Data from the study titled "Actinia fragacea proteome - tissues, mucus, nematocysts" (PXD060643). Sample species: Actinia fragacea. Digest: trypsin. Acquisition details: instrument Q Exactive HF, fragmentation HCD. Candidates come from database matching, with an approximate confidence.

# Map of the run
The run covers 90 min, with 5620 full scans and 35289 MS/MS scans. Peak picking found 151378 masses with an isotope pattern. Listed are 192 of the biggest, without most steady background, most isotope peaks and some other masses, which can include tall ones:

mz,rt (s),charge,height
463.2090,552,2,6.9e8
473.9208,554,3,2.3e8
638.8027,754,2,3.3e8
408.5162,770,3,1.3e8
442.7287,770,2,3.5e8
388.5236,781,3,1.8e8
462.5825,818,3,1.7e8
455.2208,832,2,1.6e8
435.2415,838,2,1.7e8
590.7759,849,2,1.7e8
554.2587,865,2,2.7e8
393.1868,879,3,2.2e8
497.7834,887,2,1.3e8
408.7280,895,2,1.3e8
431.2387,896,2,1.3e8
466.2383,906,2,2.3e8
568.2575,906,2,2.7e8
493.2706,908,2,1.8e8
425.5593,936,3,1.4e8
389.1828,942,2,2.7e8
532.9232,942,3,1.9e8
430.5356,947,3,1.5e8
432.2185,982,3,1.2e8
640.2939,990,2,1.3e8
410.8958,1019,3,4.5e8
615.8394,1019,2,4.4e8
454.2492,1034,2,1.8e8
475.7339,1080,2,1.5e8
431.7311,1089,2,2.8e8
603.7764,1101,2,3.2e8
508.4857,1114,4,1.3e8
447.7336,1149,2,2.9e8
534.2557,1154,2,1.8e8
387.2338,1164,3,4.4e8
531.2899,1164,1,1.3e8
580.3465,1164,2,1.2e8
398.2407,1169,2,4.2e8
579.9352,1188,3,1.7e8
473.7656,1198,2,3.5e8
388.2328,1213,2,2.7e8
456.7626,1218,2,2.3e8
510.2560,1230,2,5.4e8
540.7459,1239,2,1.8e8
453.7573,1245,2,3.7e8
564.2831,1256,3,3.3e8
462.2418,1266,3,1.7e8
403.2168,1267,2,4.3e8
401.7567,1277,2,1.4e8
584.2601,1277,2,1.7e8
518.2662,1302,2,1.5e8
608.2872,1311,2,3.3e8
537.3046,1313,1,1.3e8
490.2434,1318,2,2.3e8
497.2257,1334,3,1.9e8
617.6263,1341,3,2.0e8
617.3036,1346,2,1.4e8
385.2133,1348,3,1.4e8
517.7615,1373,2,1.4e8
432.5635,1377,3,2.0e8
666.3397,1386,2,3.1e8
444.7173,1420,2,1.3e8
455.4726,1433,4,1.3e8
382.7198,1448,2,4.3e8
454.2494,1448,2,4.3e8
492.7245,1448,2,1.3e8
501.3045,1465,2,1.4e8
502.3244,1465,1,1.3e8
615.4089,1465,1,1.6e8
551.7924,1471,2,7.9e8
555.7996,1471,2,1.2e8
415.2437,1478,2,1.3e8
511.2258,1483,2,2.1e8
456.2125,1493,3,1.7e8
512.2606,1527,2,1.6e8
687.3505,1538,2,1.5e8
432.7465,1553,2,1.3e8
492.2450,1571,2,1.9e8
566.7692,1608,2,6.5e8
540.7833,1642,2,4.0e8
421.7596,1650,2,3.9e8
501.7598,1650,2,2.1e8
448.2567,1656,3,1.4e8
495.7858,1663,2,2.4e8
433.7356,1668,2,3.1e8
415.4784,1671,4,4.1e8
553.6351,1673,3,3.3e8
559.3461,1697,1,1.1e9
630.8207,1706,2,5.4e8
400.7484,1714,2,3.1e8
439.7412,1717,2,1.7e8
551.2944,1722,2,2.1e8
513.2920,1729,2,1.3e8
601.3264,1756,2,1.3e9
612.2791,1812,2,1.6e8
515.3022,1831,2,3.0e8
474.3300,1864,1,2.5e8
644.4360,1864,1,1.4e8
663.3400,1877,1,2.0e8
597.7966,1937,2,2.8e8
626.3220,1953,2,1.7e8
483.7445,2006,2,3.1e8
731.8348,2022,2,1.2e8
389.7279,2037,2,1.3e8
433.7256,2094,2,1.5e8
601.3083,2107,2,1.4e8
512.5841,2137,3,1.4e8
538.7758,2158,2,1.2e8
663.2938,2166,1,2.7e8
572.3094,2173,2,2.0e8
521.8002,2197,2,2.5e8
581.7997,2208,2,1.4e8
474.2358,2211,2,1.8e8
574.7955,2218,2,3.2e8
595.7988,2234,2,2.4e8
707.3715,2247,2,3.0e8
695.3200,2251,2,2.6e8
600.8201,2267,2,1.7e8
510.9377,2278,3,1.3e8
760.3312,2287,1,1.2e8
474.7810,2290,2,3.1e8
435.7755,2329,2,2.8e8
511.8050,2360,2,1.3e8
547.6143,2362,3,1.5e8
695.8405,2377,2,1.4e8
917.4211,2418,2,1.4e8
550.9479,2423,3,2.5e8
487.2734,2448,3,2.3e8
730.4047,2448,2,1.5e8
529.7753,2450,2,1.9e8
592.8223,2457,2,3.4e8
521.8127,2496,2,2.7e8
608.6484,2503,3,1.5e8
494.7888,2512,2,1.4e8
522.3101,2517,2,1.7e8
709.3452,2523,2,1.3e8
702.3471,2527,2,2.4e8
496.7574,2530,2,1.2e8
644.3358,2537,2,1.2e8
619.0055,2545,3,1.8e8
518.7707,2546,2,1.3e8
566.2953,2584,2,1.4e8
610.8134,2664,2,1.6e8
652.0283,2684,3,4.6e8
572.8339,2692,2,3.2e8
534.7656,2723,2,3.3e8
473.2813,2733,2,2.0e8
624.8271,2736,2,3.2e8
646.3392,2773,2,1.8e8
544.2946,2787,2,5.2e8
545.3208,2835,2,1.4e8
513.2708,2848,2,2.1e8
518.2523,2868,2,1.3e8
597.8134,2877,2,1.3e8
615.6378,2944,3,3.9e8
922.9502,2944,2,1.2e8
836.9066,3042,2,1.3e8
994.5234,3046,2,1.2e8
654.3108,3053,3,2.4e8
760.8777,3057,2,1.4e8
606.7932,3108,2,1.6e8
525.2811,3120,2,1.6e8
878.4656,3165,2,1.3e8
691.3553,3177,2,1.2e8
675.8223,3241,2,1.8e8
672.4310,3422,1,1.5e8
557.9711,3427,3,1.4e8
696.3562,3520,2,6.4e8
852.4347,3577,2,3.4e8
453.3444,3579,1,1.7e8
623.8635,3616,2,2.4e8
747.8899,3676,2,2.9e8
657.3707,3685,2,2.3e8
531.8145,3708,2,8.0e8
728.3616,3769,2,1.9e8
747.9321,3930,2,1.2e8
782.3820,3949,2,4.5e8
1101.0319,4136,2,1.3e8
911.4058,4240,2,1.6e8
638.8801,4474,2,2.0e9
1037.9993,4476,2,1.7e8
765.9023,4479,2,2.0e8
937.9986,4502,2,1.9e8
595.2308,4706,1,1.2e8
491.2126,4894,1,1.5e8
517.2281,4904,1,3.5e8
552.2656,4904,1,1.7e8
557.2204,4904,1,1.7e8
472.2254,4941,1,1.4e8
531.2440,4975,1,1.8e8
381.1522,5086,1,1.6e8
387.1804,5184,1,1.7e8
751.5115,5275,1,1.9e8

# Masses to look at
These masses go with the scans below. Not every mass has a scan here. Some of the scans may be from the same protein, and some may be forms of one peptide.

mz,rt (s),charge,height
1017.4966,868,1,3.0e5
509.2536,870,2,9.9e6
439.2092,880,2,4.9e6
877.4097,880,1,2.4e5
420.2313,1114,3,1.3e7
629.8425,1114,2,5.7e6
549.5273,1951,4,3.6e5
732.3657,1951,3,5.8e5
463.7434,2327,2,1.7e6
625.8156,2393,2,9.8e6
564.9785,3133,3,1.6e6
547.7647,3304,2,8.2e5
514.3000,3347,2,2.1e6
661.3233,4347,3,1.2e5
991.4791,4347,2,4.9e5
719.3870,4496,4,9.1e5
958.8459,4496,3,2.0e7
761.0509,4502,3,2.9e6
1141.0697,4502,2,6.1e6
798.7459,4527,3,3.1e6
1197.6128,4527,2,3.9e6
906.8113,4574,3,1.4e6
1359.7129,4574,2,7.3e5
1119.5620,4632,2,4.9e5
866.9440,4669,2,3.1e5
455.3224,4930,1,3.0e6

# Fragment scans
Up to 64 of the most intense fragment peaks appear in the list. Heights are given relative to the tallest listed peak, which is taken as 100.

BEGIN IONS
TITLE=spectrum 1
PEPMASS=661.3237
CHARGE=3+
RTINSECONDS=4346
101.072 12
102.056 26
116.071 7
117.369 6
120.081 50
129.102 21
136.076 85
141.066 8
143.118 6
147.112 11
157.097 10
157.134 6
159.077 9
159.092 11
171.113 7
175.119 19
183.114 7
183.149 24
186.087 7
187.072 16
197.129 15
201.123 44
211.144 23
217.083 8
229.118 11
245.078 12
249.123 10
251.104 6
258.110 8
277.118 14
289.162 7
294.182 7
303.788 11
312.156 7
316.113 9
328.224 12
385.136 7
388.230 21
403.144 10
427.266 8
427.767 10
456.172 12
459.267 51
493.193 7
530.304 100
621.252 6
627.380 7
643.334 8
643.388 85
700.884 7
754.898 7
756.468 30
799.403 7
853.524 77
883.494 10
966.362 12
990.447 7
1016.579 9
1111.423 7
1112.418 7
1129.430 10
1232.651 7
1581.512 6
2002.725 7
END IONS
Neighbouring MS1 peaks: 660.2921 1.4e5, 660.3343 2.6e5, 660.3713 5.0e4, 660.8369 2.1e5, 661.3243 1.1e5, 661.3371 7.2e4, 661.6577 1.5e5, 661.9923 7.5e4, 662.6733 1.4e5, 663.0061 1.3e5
Likeliest peptide: ADESAFETDYPLLAAVNR (firm, 99%)
Assignments:
  175.119 y1
  289.162 y2
  388.230 y3
  459.267 y4
  530.304 y5
  643.388 y6
  756.468 y7
  853.524 y8
  427.266 y8(2+)
  1016.579 y9
  1232.651 y11
  754.898 y13(2+)
  187.072 b2
  316.113 b3
  403.144 b4
  621.252 b6
  966.362 b9
  1129.430 b10
  385.136 b4-H2O
  456.172 b5-H2O
  1111.423 b10-H2O
  159.077 a2
  143.118 internal AV-CO
  171.113 internal AV
  183.149 internal PL-CO
  211.144 internal PL
  217.083 internal ES
  245.078 internal DE
  249.123 internal FE-CO
  277.118 internal FE
  493.193 internal FETD
  102.056 imm. E
  120.081 imm. F
  136.076 imm. Y
  1112.418 b10-H2O 13C

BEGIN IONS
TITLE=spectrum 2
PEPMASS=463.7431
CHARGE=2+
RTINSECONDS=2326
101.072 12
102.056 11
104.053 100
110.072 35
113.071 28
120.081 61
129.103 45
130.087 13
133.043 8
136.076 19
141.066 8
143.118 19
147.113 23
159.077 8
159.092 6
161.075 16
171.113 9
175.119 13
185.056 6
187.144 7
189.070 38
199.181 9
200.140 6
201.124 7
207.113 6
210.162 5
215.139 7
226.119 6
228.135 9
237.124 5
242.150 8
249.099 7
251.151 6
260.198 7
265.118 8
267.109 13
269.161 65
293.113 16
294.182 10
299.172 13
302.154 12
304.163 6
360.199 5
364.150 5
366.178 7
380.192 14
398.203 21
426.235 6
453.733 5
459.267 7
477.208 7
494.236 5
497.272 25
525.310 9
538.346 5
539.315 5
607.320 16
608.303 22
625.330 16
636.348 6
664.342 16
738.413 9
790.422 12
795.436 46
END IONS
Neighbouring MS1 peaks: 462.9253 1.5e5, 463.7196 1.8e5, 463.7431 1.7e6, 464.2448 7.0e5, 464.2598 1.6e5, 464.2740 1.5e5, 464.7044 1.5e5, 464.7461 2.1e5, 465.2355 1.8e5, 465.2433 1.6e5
Likeliest peptide: MGLQVEHI (firm, 99%)
Assignments:
  269.161 y2
  398.203 y3
  497.272 y4
  625.330 y5
  738.413 y6
  795.436 y7
  189.070 b2
  302.154 b3
  251.151 y2-H2O
  380.192 y3-H2O
  607.320 y5-H2O
  608.303 y5-NH3
  304.163 y5-H2O(2+)
  161.075 a2
  143.118 internal GL-CO
  171.113 internal GL
  200.140 internal QV-CO
  228.135 internal QV
  242.150 internal LQ
  249.099 internal EH-H2O
  267.109 internal EH
  299.172 internal GLQ
  366.178 internal VEH
  494.236 internal QVEH
  101.072 imm. Q
  102.056 imm. E
  104.053 imm. M
  110.072 imm. H

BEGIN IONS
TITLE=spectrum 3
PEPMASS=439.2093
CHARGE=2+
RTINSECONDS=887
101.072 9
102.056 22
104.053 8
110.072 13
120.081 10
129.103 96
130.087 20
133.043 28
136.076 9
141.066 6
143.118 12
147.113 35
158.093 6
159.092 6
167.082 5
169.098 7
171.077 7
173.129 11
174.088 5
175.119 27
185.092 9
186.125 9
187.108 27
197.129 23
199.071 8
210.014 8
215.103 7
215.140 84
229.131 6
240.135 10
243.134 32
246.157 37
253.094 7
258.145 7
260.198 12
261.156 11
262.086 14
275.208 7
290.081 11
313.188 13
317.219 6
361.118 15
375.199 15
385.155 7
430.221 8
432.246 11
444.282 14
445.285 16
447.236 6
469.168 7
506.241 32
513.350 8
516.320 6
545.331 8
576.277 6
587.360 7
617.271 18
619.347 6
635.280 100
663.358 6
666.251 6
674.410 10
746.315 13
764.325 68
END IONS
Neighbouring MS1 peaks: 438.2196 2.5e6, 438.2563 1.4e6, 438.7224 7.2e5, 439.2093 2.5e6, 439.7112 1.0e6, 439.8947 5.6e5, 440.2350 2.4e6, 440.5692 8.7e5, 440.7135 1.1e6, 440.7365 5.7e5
Likeliest peptide: LEEMEAR (firm, 99%)
Assignments:
  175.119 y1
  246.157 y2
  375.199 y3
  506.241 y4
  635.280 y5
  764.325 y6
  243.134 b2
  158.093 y1-NH3
  229.131 y2-NH3
  617.271 y5-H2O
  746.315 y6-H2O
  215.140 a2
  102.056 imm. E
  104.053 imm. M

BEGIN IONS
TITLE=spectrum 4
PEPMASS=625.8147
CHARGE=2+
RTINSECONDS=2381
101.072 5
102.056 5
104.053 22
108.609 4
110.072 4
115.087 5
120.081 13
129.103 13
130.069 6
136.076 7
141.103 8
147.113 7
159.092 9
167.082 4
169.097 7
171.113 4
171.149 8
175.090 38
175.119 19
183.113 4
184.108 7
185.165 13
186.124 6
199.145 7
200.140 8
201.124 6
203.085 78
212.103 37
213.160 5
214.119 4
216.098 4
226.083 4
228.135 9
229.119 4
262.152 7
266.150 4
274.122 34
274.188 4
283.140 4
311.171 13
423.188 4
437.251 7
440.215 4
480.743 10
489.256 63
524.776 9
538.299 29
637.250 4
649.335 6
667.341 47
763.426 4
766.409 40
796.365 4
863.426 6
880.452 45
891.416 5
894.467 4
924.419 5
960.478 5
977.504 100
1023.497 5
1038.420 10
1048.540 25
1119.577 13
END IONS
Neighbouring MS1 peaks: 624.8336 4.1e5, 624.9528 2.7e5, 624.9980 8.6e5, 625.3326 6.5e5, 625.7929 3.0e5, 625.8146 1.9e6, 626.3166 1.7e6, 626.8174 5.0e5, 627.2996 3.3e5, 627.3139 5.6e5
Likeliest peptide: MAAPNVETYVR (firm, 99%)
Assignments:
  175.119 y1
  274.188 y2
  437.251 y3
  538.299 y4
  667.341 y5
  766.409 y6
  880.452 y7
  977.504 y8
  489.256 y8(2+)
  1048.540 y9
  524.776 y9(2+)
  1119.577 y10
  203.085 b2
  274.122 b3
  649.335 y5-H2O
  863.426 y7-NH3
  960.478 y8-NH3
  480.743 y8-NH3(2+)
  796.365 b8-H2O
  175.090 a2
  141.103 internal AP-CO
  169.097 internal AP
  184.108 internal PN-CO
  186.124 internal NV-CO
  201.124 internal VE-CO
  212.103 internal PN
  214.119 internal NV
  229.119 internal VE
  283.140 internal APN
  311.171 internal PNV
  440.215 internal PNVE
  102.056 imm. E
  104.053 imm. M
  136.076 imm. Y

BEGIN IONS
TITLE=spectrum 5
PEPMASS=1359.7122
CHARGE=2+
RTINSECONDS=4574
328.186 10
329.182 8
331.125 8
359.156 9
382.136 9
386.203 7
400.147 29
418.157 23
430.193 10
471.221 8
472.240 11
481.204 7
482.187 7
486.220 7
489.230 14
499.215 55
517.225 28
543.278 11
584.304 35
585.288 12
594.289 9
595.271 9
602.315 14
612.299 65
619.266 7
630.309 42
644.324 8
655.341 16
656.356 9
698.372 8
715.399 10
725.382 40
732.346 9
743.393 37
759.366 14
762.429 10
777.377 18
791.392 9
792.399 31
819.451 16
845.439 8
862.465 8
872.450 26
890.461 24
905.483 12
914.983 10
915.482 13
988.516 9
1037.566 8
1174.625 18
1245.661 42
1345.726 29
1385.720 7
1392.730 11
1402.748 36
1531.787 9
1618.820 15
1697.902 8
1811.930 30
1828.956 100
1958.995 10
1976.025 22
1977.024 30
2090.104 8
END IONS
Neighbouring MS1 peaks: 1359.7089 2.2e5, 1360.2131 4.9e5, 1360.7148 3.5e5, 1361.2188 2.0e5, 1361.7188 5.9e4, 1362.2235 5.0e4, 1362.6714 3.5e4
Likeliest peptide: SAGSDVLLFPLSEGPPFVIHAPTGPVN (firm, 99%)
Assignments:
  329.182 y3
  386.203 y4
  584.304 y6
  655.341 y7
  792.399 y8
  905.483 y9
  1345.726 y13
  1402.748 y14
  1531.787 y15
  1618.820 y16
  1828.956 y18
  914.983 y18(2+)
  1976.025 y19
  988.516 y19(2+)
  418.157 b5
  517.225 b6
  630.309 b7
  743.393 b8
  890.461 b9
  1385.720 y14-NH3
  1811.930 y18-NH3
  1958.995 y19-NH3
  400.147 b5-H2O
  499.215 b6-H2O
  612.299 b7-H2O
  725.382 b8-H2O
  872.450 b9-H2O
  489.230 a6
  602.315 a7
  715.399 a8
  862.465 a9
  328.186 internal DVL
  331.125 internal AGSD
  359.156 internal GSDV
  915.482 y18(2+) 13C
  1977.024 y19 13C

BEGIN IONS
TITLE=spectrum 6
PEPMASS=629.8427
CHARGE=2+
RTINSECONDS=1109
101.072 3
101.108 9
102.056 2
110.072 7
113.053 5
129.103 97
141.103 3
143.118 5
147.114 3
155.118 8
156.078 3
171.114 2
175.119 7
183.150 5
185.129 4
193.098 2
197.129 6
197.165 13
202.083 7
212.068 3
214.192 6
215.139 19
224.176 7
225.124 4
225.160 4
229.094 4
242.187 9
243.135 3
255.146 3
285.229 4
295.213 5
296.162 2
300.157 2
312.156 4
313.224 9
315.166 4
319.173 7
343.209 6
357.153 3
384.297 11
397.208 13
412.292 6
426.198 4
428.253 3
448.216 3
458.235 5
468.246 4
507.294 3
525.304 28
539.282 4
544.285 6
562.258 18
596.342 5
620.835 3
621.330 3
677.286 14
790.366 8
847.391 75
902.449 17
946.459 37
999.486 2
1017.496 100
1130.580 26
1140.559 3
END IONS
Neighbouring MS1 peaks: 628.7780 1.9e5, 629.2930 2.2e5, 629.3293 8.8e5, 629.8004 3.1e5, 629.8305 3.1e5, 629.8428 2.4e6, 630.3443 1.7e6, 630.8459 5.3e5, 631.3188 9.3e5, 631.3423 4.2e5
Likeliest peptide: KIAVGIDNESGR (firm, 99%)
Assignments:
  175.119 y1
  319.173 y3
  448.216 y4
  562.258 y5
  677.286 y6
  790.366 y7
  847.391 y8
  946.459 y9
  1017.496 y10
  1130.580 y11
  242.187 b2
  313.224 b3
  412.292 b4
  999.486 y10-H2O
  224.176 b2-H2O
  225.160 b2-NH3
  295.213 b3-H2O
  101.108 a1
  214.192 a2
  285.229 a3
  384.297 a4
  620.835 precursor-H2O(2+)
  621.330 precursor-NH3(2+)
  143.118 internal AV-CO
  171.114 internal AV
  185.129 internal IA
  102.056 imm. E

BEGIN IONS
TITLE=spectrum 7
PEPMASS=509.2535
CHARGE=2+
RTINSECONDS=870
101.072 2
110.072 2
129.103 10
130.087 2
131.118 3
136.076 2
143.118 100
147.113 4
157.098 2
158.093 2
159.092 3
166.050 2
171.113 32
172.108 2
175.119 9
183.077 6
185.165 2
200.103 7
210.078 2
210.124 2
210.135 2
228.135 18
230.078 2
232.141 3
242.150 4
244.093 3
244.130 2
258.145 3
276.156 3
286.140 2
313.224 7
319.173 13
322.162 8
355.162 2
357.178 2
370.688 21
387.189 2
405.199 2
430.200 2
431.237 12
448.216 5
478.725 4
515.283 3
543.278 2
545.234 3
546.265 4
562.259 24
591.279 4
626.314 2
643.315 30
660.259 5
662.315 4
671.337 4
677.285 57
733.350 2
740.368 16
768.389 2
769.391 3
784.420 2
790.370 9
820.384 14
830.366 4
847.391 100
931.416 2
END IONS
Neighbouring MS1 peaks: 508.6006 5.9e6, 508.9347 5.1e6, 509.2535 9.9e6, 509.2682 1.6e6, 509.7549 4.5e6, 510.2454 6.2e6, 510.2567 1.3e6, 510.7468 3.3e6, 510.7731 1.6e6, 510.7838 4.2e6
Against scan 6, this peptide measures about 241.18 Da lighter. The peaks in common include scan 6's y1, y3, y4, y5, y6, y7 and y8. Shifted by that mass: that scan's b4 to 171.113 (b2 here).
Likeliest peptide: AVGIDNESGR (firm, 99%)
Assignments:
  175.119 y1
  232.141 y2
  319.173 y3
  448.216 y4
  562.259 y5
  677.285 y6
  790.370 y7
  847.391 y8
  171.113 b2
  228.135 b3
  158.093 y1-NH3
  430.200 y4-H2O
  545.234 y5-NH3
  660.259 y6-NH3
  830.366 y8-NH3
  210.124 b3-H2O
  143.118 a2
  129.103 internal VG-CO
  157.098 internal VG
  230.078 internal DN
  244.093 internal NE
  286.140 internal GID

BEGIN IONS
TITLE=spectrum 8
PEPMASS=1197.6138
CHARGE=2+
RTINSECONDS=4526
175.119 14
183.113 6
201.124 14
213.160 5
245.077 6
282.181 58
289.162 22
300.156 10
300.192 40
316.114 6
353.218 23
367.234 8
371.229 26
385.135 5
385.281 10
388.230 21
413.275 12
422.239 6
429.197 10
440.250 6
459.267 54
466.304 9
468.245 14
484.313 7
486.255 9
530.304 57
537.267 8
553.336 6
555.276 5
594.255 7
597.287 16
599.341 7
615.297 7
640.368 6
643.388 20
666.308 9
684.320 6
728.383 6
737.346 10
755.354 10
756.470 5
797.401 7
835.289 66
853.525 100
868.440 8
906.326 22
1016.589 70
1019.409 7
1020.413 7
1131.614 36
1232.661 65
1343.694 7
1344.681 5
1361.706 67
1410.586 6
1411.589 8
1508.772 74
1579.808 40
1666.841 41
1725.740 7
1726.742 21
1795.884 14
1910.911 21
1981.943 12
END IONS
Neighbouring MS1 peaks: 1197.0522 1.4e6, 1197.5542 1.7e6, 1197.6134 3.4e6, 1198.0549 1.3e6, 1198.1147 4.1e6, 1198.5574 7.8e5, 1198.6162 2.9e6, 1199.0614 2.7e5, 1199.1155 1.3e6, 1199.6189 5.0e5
Relative to scan 1, the neutral mass is about 412.26 Da heavier. Recurring here: scan 1's y3, y4, y5, y6, y7, y8, y9 and y11. Shifted by that mass: scan 1's b2 to 599.341 (b6 here), b3 to 728.383 (b7 here).
Likeliest peptide: ISVLADESAFETDYPLLAAVNR (firm, 99%)
Assignments:
  175.119 y1
  289.162 y2
  388.230 y3
  459.267 y4
  530.304 y5
  643.388 y6
  756.470 y7
  853.525 y8
  1016.589 y9
  1131.614 y10
  1232.661 y11
  1361.706 y12
  1508.772 y13
  1579.808 y14
  1666.841 y15
  1795.884 y16
  1910.911 y17
  1981.943 y18
  201.124 b2
  300.192 b3
  413.275 b4
  484.313 b5
  599.341 b6
  728.383 b7
  1343.694 y12-H2O
  1344.681 y12-NH3
  183.113 b2-H2O
  282.181 b3-H2O
  466.304 b5-H2O
  797.401 b8-H2O
  868.440 b9-H2O
  385.281 a4
  213.160 internal VL
  245.077 internal DE
  300.156 internal LAD
  316.114 internal ADE
  371.229 internal SVLA
  429.197 internal LADE

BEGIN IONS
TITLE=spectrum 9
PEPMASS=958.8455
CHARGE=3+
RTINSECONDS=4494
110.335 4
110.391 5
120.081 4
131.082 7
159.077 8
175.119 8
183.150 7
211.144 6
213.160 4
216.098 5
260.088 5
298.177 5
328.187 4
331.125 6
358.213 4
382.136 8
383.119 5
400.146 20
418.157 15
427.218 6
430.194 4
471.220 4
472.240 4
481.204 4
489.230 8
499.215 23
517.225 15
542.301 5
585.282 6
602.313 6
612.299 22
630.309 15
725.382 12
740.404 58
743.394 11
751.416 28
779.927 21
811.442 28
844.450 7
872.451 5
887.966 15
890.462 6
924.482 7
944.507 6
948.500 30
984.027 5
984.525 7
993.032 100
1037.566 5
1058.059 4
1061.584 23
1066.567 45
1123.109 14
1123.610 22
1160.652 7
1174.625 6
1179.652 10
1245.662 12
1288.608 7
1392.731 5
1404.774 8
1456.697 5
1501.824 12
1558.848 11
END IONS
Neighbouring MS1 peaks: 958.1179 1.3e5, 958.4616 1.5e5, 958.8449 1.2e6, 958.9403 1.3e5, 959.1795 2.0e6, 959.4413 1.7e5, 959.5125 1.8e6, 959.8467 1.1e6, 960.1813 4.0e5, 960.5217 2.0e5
Compared with scan 5, this peptide measures about 156.10 Da heavier. Recurring here: that scan's b5, b6, b7, b8 and b9. Moved by the same mass: that scan's y4 to 542.301 (y5 here), y6 to 740.404 (y7 here), y7 to 811.442 (y8 here), y8 to 948.500 (y9 here), y9 to 1061.584 (y10 here).
Likeliest peptide: SAGSDVLLFPLSEGPPFVIHAPTGPVNR (firm, 99%)
Assignments:
  175.119 y1
  542.301 y5
  740.404 y7
  811.442 y8
  948.500 y9
  1061.584 y10
  1160.652 y11
  1404.774 y13
  1501.824 y14
  751.416 y14(2+)
  1558.848 y15
  779.927 y15(2+)
  844.450 y16(2+)
  887.966 y17(2+)
  944.507 y18(2+)
  993.032 y19(2+)
  1066.567 y20(2+)
  1123.109 y21(2+)
  1179.652 y22(2+)
  159.077 b2
  216.098 b3
  418.157 b5
  517.225 b6
  630.309 b7
  743.394 b8
  890.462 b9
  984.027 y19-H2O(2+)
  984.525 y19-NH3(2+)
  1058.059 y20-NH3(2+)
  400.146 b5-H2O
  499.215 b6-H2O
  612.299 b7-H2O
  725.382 b8-H2O
  872.451 b9-H2O
  131.082 a2
  489.230 a6
  602.313 a7
  183.150 internal PL-CO
  211.144 internal PL
  213.160 internal VL
  260.088 internal GSD
  298.177 internal PLS
  328.187 internal DVL
  331.125 internal AGSD
  358.213 internal LFP
  427.218 internal PLSE
  120.081 imm. F
  1123.610 y21(2+) 13C

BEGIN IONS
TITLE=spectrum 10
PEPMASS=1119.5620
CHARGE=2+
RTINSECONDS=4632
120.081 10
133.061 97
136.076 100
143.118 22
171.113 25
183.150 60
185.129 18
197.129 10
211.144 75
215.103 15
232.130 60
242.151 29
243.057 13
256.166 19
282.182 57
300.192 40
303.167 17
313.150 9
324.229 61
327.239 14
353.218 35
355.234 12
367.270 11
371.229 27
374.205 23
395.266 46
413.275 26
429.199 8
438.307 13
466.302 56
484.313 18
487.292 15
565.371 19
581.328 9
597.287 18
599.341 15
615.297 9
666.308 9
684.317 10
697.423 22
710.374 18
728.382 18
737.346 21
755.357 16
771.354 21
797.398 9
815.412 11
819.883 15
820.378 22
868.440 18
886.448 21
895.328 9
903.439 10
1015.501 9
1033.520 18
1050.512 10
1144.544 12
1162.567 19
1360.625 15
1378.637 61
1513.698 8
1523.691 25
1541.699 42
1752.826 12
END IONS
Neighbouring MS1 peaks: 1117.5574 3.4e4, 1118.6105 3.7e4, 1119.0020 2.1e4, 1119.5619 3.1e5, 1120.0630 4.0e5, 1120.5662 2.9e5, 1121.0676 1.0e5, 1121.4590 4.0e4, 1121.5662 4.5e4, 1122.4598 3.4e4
Compared with scan 8, the neutral mass is about 156.10 Da lighter. Shared peaks include that scan's b3, b4, b5, b6 and b7. Shifted by that mass: that scan's y2 to 133.061 (y1 here), y3 to 232.130 (y2 here), y4 to 303.167 (y3 here), y5 to 374.205 (y4 here), y6 to 487.292 (y5 here).
Likeliest peptide: ISVLADESAFETDYPLLAAVN (firm, 99%)
Assignments:
  133.061 y1
  232.130 y2
  303.167 y3
  374.205 y4
  487.292 y5
  697.423 y7
  300.192 b3
  413.275 b4
  484.313 b5
  599.341 b6
  728.382 b7
  815.412 b8
  886.448 b9
  1033.520 b10
  1162.567 b11
  1378.637 b13
  1541.699 b14
  215.103 y2-NH3
  282.182 b3-H2O
  395.266 b4-H2O
  466.302 b5-H2O
  581.328 b6-H2O
  710.374 b7-H2O
  797.398 b8-H2O
  868.440 b9-H2O
  1015.501 b10-H2O
  1144.544 b11-H2O
  1360.625 b13-H2O
  1523.691 b14-H2O
  1513.698 a14
  143.118 internal AV-CO
  171.113 internal AV
  183.150 internal PL-CO
  185.129 internal LA
  211.144 internal PL
  242.151 internal AAV
  256.166 internal LAA
  324.229 internal PLL
  355.234 internal LAAV
  371.229 internal SVLA
  429.199 internal LADE
  565.371 internal PLLAAV
  120.081 imm. F
  136.076 imm. Y

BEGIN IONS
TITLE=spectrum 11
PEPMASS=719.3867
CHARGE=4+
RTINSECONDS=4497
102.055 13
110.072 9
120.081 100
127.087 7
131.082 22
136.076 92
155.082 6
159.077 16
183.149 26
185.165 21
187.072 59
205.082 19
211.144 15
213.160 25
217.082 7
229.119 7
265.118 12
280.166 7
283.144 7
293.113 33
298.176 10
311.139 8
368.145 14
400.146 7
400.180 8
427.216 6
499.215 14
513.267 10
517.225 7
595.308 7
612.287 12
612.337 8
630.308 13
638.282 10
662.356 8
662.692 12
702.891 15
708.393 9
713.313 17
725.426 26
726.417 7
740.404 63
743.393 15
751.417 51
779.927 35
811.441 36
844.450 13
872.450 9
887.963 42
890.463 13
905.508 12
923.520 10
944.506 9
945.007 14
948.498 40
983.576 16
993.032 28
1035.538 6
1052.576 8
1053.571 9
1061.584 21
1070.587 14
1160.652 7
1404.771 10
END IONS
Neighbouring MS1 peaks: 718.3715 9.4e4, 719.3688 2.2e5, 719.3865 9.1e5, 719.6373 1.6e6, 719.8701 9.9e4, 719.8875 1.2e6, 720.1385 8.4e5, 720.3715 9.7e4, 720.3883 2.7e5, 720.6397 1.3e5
Same neutral mass as scan 9, at another charge and at about the same time. Shared peaks include that scan's y11, y13, y14(2+), y15(2+), y16(2+), y17(2+), y18(2+) and y19(2+).
Likeliest peptide: SAGSDVLLFPLSEGPPFVIHAPTGPVNR (firm, 99%)
Assignments:
  740.404 y7
  811.441 y8
  948.498 y9
  1061.584 y10
  1160.652 y11
  1404.771 y13
  702.891 y13(2+)
  751.417 y14(2+)
  779.927 y15(2+)
  844.450 y16(2+)
  887.963 y17(2+)
  944.506 y18(2+)
  993.032 y19(2+)
  662.356 y19(3+)
  159.077 b2
  517.225 b6
  630.308 b7
  743.393 b8
  890.463 b9
  400.146 b5-H2O
  499.215 b6-H2O
  872.450 b9-H2O
  131.082 a2
  127.087 internal GP-CO
  155.082 internal GP
  183.149 internal PL-CO
  185.165 internal VL-CO
  187.072 internal EG
  211.144 internal PL
  213.160 internal VL
  217.082 internal SE
  280.166 internal PLS-H2O
  298.176 internal PLS
  427.216 internal PLSE
  102.055 imm. E
  110.072 imm. H
  120.081 imm. F
  662.692 y19(3+) 13C
  945.007 y18(2+) 13C

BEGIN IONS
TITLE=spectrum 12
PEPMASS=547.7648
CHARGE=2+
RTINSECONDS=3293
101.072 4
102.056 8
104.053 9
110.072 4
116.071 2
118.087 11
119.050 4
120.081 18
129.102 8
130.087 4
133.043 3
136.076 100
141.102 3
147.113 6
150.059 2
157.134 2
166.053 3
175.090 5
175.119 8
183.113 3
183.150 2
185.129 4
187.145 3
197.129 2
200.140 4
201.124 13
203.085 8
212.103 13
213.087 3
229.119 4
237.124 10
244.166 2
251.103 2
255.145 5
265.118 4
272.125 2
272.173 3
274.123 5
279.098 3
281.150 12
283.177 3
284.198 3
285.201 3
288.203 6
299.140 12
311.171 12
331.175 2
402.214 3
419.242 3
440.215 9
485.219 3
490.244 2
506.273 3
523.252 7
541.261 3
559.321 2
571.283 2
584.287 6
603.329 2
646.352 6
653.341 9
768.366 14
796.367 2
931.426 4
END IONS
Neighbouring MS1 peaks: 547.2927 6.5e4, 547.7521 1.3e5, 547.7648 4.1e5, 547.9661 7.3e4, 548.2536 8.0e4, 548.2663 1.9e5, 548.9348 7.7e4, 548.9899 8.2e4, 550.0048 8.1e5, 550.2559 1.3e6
Compared with scan 4, this peptide measures about 156.10 Da lighter. The peaks in common include that scan's b2 and b3. Shifted by that mass: scan 4's y2 to 118.087 (y1 here), y3 to 281.150 (y2 here).
Likeliest peptide: MAAPNVETYV (good, 85%)
Assignments:
  118.087 y1
  281.150 y2
  203.085 b2
  274.123 b3
  485.219 b5
  584.287 b6
  796.367 b8-H2O
  175.090 a2
  311.171 internal PNV
  440.215 internal PNVE
  541.261 internal PNVET
  102.056 imm. E
  104.053 imm. M
  136.076 imm. Y

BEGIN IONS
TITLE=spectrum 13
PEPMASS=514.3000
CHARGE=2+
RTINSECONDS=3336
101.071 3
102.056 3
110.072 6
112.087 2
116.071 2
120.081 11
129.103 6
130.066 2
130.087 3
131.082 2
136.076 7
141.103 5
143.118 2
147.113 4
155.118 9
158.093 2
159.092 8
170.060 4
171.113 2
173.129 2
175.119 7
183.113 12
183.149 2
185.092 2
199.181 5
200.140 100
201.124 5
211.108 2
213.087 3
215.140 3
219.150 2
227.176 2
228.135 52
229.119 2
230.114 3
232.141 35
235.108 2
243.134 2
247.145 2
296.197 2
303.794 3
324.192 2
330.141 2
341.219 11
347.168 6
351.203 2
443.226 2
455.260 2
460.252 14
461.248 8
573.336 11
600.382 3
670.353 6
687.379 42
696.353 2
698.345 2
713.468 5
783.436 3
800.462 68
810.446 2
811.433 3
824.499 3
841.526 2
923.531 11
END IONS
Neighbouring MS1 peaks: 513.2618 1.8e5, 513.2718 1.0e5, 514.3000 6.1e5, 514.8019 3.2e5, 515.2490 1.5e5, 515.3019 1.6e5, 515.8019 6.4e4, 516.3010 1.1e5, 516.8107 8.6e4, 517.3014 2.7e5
Likeliest peptide: VQLNIANQK (tentative, 55%)
Assignments:
  147.113 y1
  460.252 y4
  573.336 y5
  687.379 y6
  800.462 y7
  228.135 b2
  341.219 b3
  455.260 b4
  129.103 y1-H2O
  130.087 y1-NH3
  443.226 y4-NH3
  670.353 y6-NH3
  783.436 y7-NH3
  211.108 b2-NH3
  324.192 b3-NH3
  200.140 a2
  101.071 imm. Q

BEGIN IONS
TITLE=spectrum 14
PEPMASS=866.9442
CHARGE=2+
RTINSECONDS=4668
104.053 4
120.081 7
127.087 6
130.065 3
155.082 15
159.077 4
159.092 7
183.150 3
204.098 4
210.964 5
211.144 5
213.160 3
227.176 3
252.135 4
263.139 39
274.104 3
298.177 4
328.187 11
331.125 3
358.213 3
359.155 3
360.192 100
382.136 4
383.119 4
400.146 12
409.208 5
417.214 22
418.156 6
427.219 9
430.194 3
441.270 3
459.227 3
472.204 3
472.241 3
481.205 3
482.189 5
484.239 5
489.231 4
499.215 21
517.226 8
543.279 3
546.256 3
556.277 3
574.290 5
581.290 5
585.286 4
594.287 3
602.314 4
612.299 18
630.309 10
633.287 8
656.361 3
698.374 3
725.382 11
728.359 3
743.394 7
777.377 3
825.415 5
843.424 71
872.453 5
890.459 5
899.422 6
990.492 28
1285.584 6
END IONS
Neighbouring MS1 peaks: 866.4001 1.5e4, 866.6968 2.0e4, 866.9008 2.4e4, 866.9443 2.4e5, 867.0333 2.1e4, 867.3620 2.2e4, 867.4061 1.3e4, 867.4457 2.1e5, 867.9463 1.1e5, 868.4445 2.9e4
Compared with scan 5, the neutral mass is about 985.54 Da lighter. The peaks in common include that scan's b5, b6, b7, b8 and b9. Shifted by that mass: that scan's y13 to 360.192 (y3 here), y14 to 417.214 (y4 here), y15 to 546.256 (y5 here), y16 to 633.287 (y6 here), y18 to 843.424 (y8 here).
Likeliest peptide: SAGSDVLLFPLSEGPPF (firm, 99%)
Assignments:
  263.139 y2
  360.192 y3
  417.214 y4
  546.256 y5
  633.287 y6
  843.424 y8
  990.492 y9
  159.077 b2
  418.156 b5
  517.226 b6
  630.309 b7
  743.394 b8
  890.459 b9
  728.359 y7-H2O
  825.415 y8-H2O
  400.146 b5-H2O
  499.215 b6-H2O
  612.299 b7-H2O
  725.382 b8-H2O
  872.453 b9-H2O
  489.231 a6
  602.314 a7
  127.087 internal GP-CO
  155.082 internal GP
  183.150 internal PL-CO
  211.144 internal PL
  213.160 internal VL
  227.176 internal LL
  252.135 internal GPP
  274.104 internal SEG
  298.177 internal PLS
  328.187 internal DVL
  331.125 internal AGSD
  358.213 internal LFP
  359.155 internal GSDV
  427.219 internal PLSE
  441.270 internal DVLL
  484.239 internal PLSEG
  581.290 internal PLSEGP
  120.081 imm. F

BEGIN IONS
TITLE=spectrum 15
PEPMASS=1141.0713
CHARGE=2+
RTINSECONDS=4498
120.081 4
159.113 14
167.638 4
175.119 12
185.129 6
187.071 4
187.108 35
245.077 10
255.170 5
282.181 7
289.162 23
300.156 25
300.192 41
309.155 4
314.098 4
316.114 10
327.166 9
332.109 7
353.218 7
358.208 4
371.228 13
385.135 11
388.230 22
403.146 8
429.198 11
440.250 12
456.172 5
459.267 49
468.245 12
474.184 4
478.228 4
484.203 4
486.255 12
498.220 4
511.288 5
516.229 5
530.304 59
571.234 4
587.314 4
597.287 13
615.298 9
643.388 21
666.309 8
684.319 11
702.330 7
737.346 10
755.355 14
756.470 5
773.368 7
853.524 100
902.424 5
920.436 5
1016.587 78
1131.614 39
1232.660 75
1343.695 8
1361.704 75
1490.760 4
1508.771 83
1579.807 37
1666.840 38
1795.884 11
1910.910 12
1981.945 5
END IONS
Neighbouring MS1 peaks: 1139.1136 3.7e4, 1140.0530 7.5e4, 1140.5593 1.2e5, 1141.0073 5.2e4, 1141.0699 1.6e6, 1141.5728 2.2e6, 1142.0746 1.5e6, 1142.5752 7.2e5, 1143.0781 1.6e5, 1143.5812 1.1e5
Relative to scan 8, the neutral mass is about 113.09 Da lighter. Recurring here: scan 8's y11, y12, y13, y14, y15, y16, y17 and y18. Shifted by that mass: scan 8's b3 to 187.108 (b2 here), b4 to 300.192 (b3 here), b5 to 371.228 (b4 here), b6 to 486.255 (b5 here), b7 to 615.298 (b6 here).
Likeliest peptide: SVLADESAFETDYPLLAAVNR (firm, 99%)
Assignments:
  175.119 y1
  289.162 y2
  388.230 y3
  459.267 y4
  530.304 y5
  643.388 y6
  756.470 y7
  853.524 y8
  1016.587 y9
  1131.614 y10
  1232.660 y11
  1361.704 y12
  1508.771 y13
  1579.807 y14
  1666.840 y15
  1795.884 y16
  1910.910 y17
  1981.945 y18
  187.108 b2
  300.192 b3
  371.228 b4
  486.255 b5
  615.298 b6
  702.330 b7
  773.368 b8
  920.436 b9
  1343.695 y12-H2O
  1490.760 y13-H2O
  282.181 b3-H2O
  353.218 b4-H2O
  468.245 b5-H2O
  597.287 b6-H2O
  684.319 b7-H2O
  755.355 b8-H2O
  902.424 b9-H2O
  159.113 a2
  185.129 internal LA
  187.071 internal AD
  245.077 internal DE
  300.156 internal LAD
  314.098 internal DES-H2O
  316.114 internal ADE
  332.109 internal DES
  403.146 internal ADES
  429.198 internal LADE
  120.081 imm. F

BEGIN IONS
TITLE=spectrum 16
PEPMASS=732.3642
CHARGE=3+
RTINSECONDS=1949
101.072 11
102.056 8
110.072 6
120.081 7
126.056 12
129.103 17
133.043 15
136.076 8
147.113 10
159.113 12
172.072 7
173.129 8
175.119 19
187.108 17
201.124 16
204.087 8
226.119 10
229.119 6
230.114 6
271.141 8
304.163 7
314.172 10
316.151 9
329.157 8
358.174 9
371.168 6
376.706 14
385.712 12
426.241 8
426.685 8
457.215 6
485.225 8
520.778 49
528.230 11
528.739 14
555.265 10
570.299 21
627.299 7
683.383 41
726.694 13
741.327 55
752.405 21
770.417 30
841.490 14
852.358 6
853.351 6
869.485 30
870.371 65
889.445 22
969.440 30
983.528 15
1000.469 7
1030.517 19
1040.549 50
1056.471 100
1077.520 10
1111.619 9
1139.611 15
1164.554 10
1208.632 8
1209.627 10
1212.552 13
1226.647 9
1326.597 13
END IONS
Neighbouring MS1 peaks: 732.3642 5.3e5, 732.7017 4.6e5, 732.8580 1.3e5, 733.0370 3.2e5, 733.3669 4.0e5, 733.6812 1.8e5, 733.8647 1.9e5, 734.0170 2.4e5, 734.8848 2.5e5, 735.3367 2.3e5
Likeliest peptide: RGDQLLSVNGVSVEGENHER (firm, 99%)
Assignments:
  175.119 y1
  304.163 y2
  555.265 y4
  741.327 y6
  371.168 y6(2+)
  870.371 y7
  969.440 y8
  485.225 y8(2+)
  1056.471 y9
  528.739 y9(2+)
  1212.552 y11
  1326.597 y12
  329.157 b3
  457.215 b4
  570.299 b5
  683.383 b6
  770.417 b7
  385.712 b7(2+)
  869.485 b8
  983.528 b9
  1040.549 b10
  520.778 b10(2+)
  1139.611 b11
  1226.647 b12
  852.358 y7-H2O
  853.351 y7-NH3
  426.685 y7-H2O(2+)
  752.405 b7-H2O
  376.706 b7-H2O(2+)
  426.241 b8-H2O(2+)
  1208.632 b12-H2O
  1209.627 b12-NH3
  841.490 a8
  1111.619 a11
  726.694 precursor-NH3(3+)
  159.113 internal SV-CO
  172.072 internal NG
  173.129 internal LS-CO
  187.108 internal SV
  201.124 internal LS
  229.119 internal VE
  271.141 internal VNG
  316.151 internal SVE
  358.174 internal SVNG
  101.072 imm. Q
  102.056 imm. E
  110.072 imm. H

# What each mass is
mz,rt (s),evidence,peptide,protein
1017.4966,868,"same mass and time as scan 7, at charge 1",AVGIDNESGR,DELTA-actitoxin-Afr1e (A0A515MEM9)
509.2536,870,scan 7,AVGIDNESGR,DELTA-actitoxin-Afr1e (A0A515MEM9)
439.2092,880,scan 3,LEEMEAR,Protein lin-7 homolog (A0A6P8HQ15)
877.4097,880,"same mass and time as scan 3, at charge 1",LEEMEAR,Protein lin-7 homolog (A0A6P8HQ15)
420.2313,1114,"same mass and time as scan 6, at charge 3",KIAVGIDNESGR,DELTA-actitoxin-Afr1e (A0A515MEM9)
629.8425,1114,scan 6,KIAVGIDNESGR,DELTA-actitoxin-Afr1e (A0A515MEM9)
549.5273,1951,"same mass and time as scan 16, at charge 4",RGDQLLSVNGVSVEGENHER,Protein lin-7 homolog (A0A6P8HQ15)
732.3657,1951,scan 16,RGDQLLSVNGVSVEGENHER,Protein lin-7 homolog (A0A6P8HQ15)
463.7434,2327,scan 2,MGLQVEHI,Uncharacterized protein LOC116304236 (A0A6P8ISD3)
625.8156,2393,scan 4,MAAPNVETYVR,Aminopeptidase W07G4.4 (A0A6P8IMG4)
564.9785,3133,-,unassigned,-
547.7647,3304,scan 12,MAAPNVETYV,Aminopeptidase W07G4.4 (A0A6P8IMG4)
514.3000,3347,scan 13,VQLNIANQK (uncertain),-
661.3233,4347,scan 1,ADESAFETDYPLLAAVNR,Aminopeptidase W07G4.4 (A0A6P8IMG4)
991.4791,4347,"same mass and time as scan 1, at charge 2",ADESAFETDYPLLAAVNR,Aminopeptidase W07G4.4 (A0A6P8IMG4)
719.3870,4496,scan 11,SAGSDVLLFPLSEGPPFVIHAPTGPVNR,Aminopeptidase W07G4.4 (A0A6P8IMG4)
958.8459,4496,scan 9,SAGSDVLLFPLSEGPPFVIHAPTGPVNR,Aminopeptidase W07G4.4 (A0A6P8IMG4)
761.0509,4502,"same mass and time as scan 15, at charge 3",SVLADESAFETDYPLLAAVNR,Aminopeptidase W07G4.4 (A0A6P8IMG4)
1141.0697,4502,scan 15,SVLADESAFETDYPLLAAVNR,Aminopeptidase W07G4.4 (A0A6P8IMG4)
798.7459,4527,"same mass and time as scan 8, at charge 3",ISVLADESAFETDYPLLAAVNR,Aminopeptidase W07G4.4 (A0A6P8IMG4)
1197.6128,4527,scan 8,ISVLADESAFETDYPLLAAVNR,Aminopeptidase W07G4.4 (A0A6P8IMG4)
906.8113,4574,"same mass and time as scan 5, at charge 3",SAGSDVLLFPLSEGPPFVIHAPTGPVN,Aminopeptidase W07G4.4 (A0A6P8IMG4)
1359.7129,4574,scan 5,SAGSDVLLFPLSEGPPFVIHAPTGPVN,Aminopeptidase W07G4.4 (A0A6P8IMG4)
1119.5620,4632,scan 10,ISVLADESAFETDYPLLAAVN,Aminopeptidase W07G4.4 (A0A6P8IMG4)
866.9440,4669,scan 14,SAGSDVLLFPLSEGPPF,Aminopeptidase W07G4.4 (A0A6P8IMG4)
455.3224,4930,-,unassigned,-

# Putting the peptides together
- Scans 1, 4, 5, 8, 9, 10, 11, 12, 14 and 15: 9 peptides of Aminopeptidase W07G4.4 (LOC116302420, A0A6P8IMG4, Actinia tenebrosa). These scans cover residues 55-82, 189-199 and 209-230 of its 514 residues.
- Scans 3 and 16: 2 peptides of Protein lin-7 homolog (LOC116293840, A0A6P8HQ15, Actinia tenebrosa). These scans cover residues 168-187 and 210-216 of its 226 residues.
- Scans 6 and 7: 2 peptides of DELTA-actitoxin-Afr1e (A0A515MEM9, Actinia fragacea). These scans cover residues 32-43 of its 179 residues.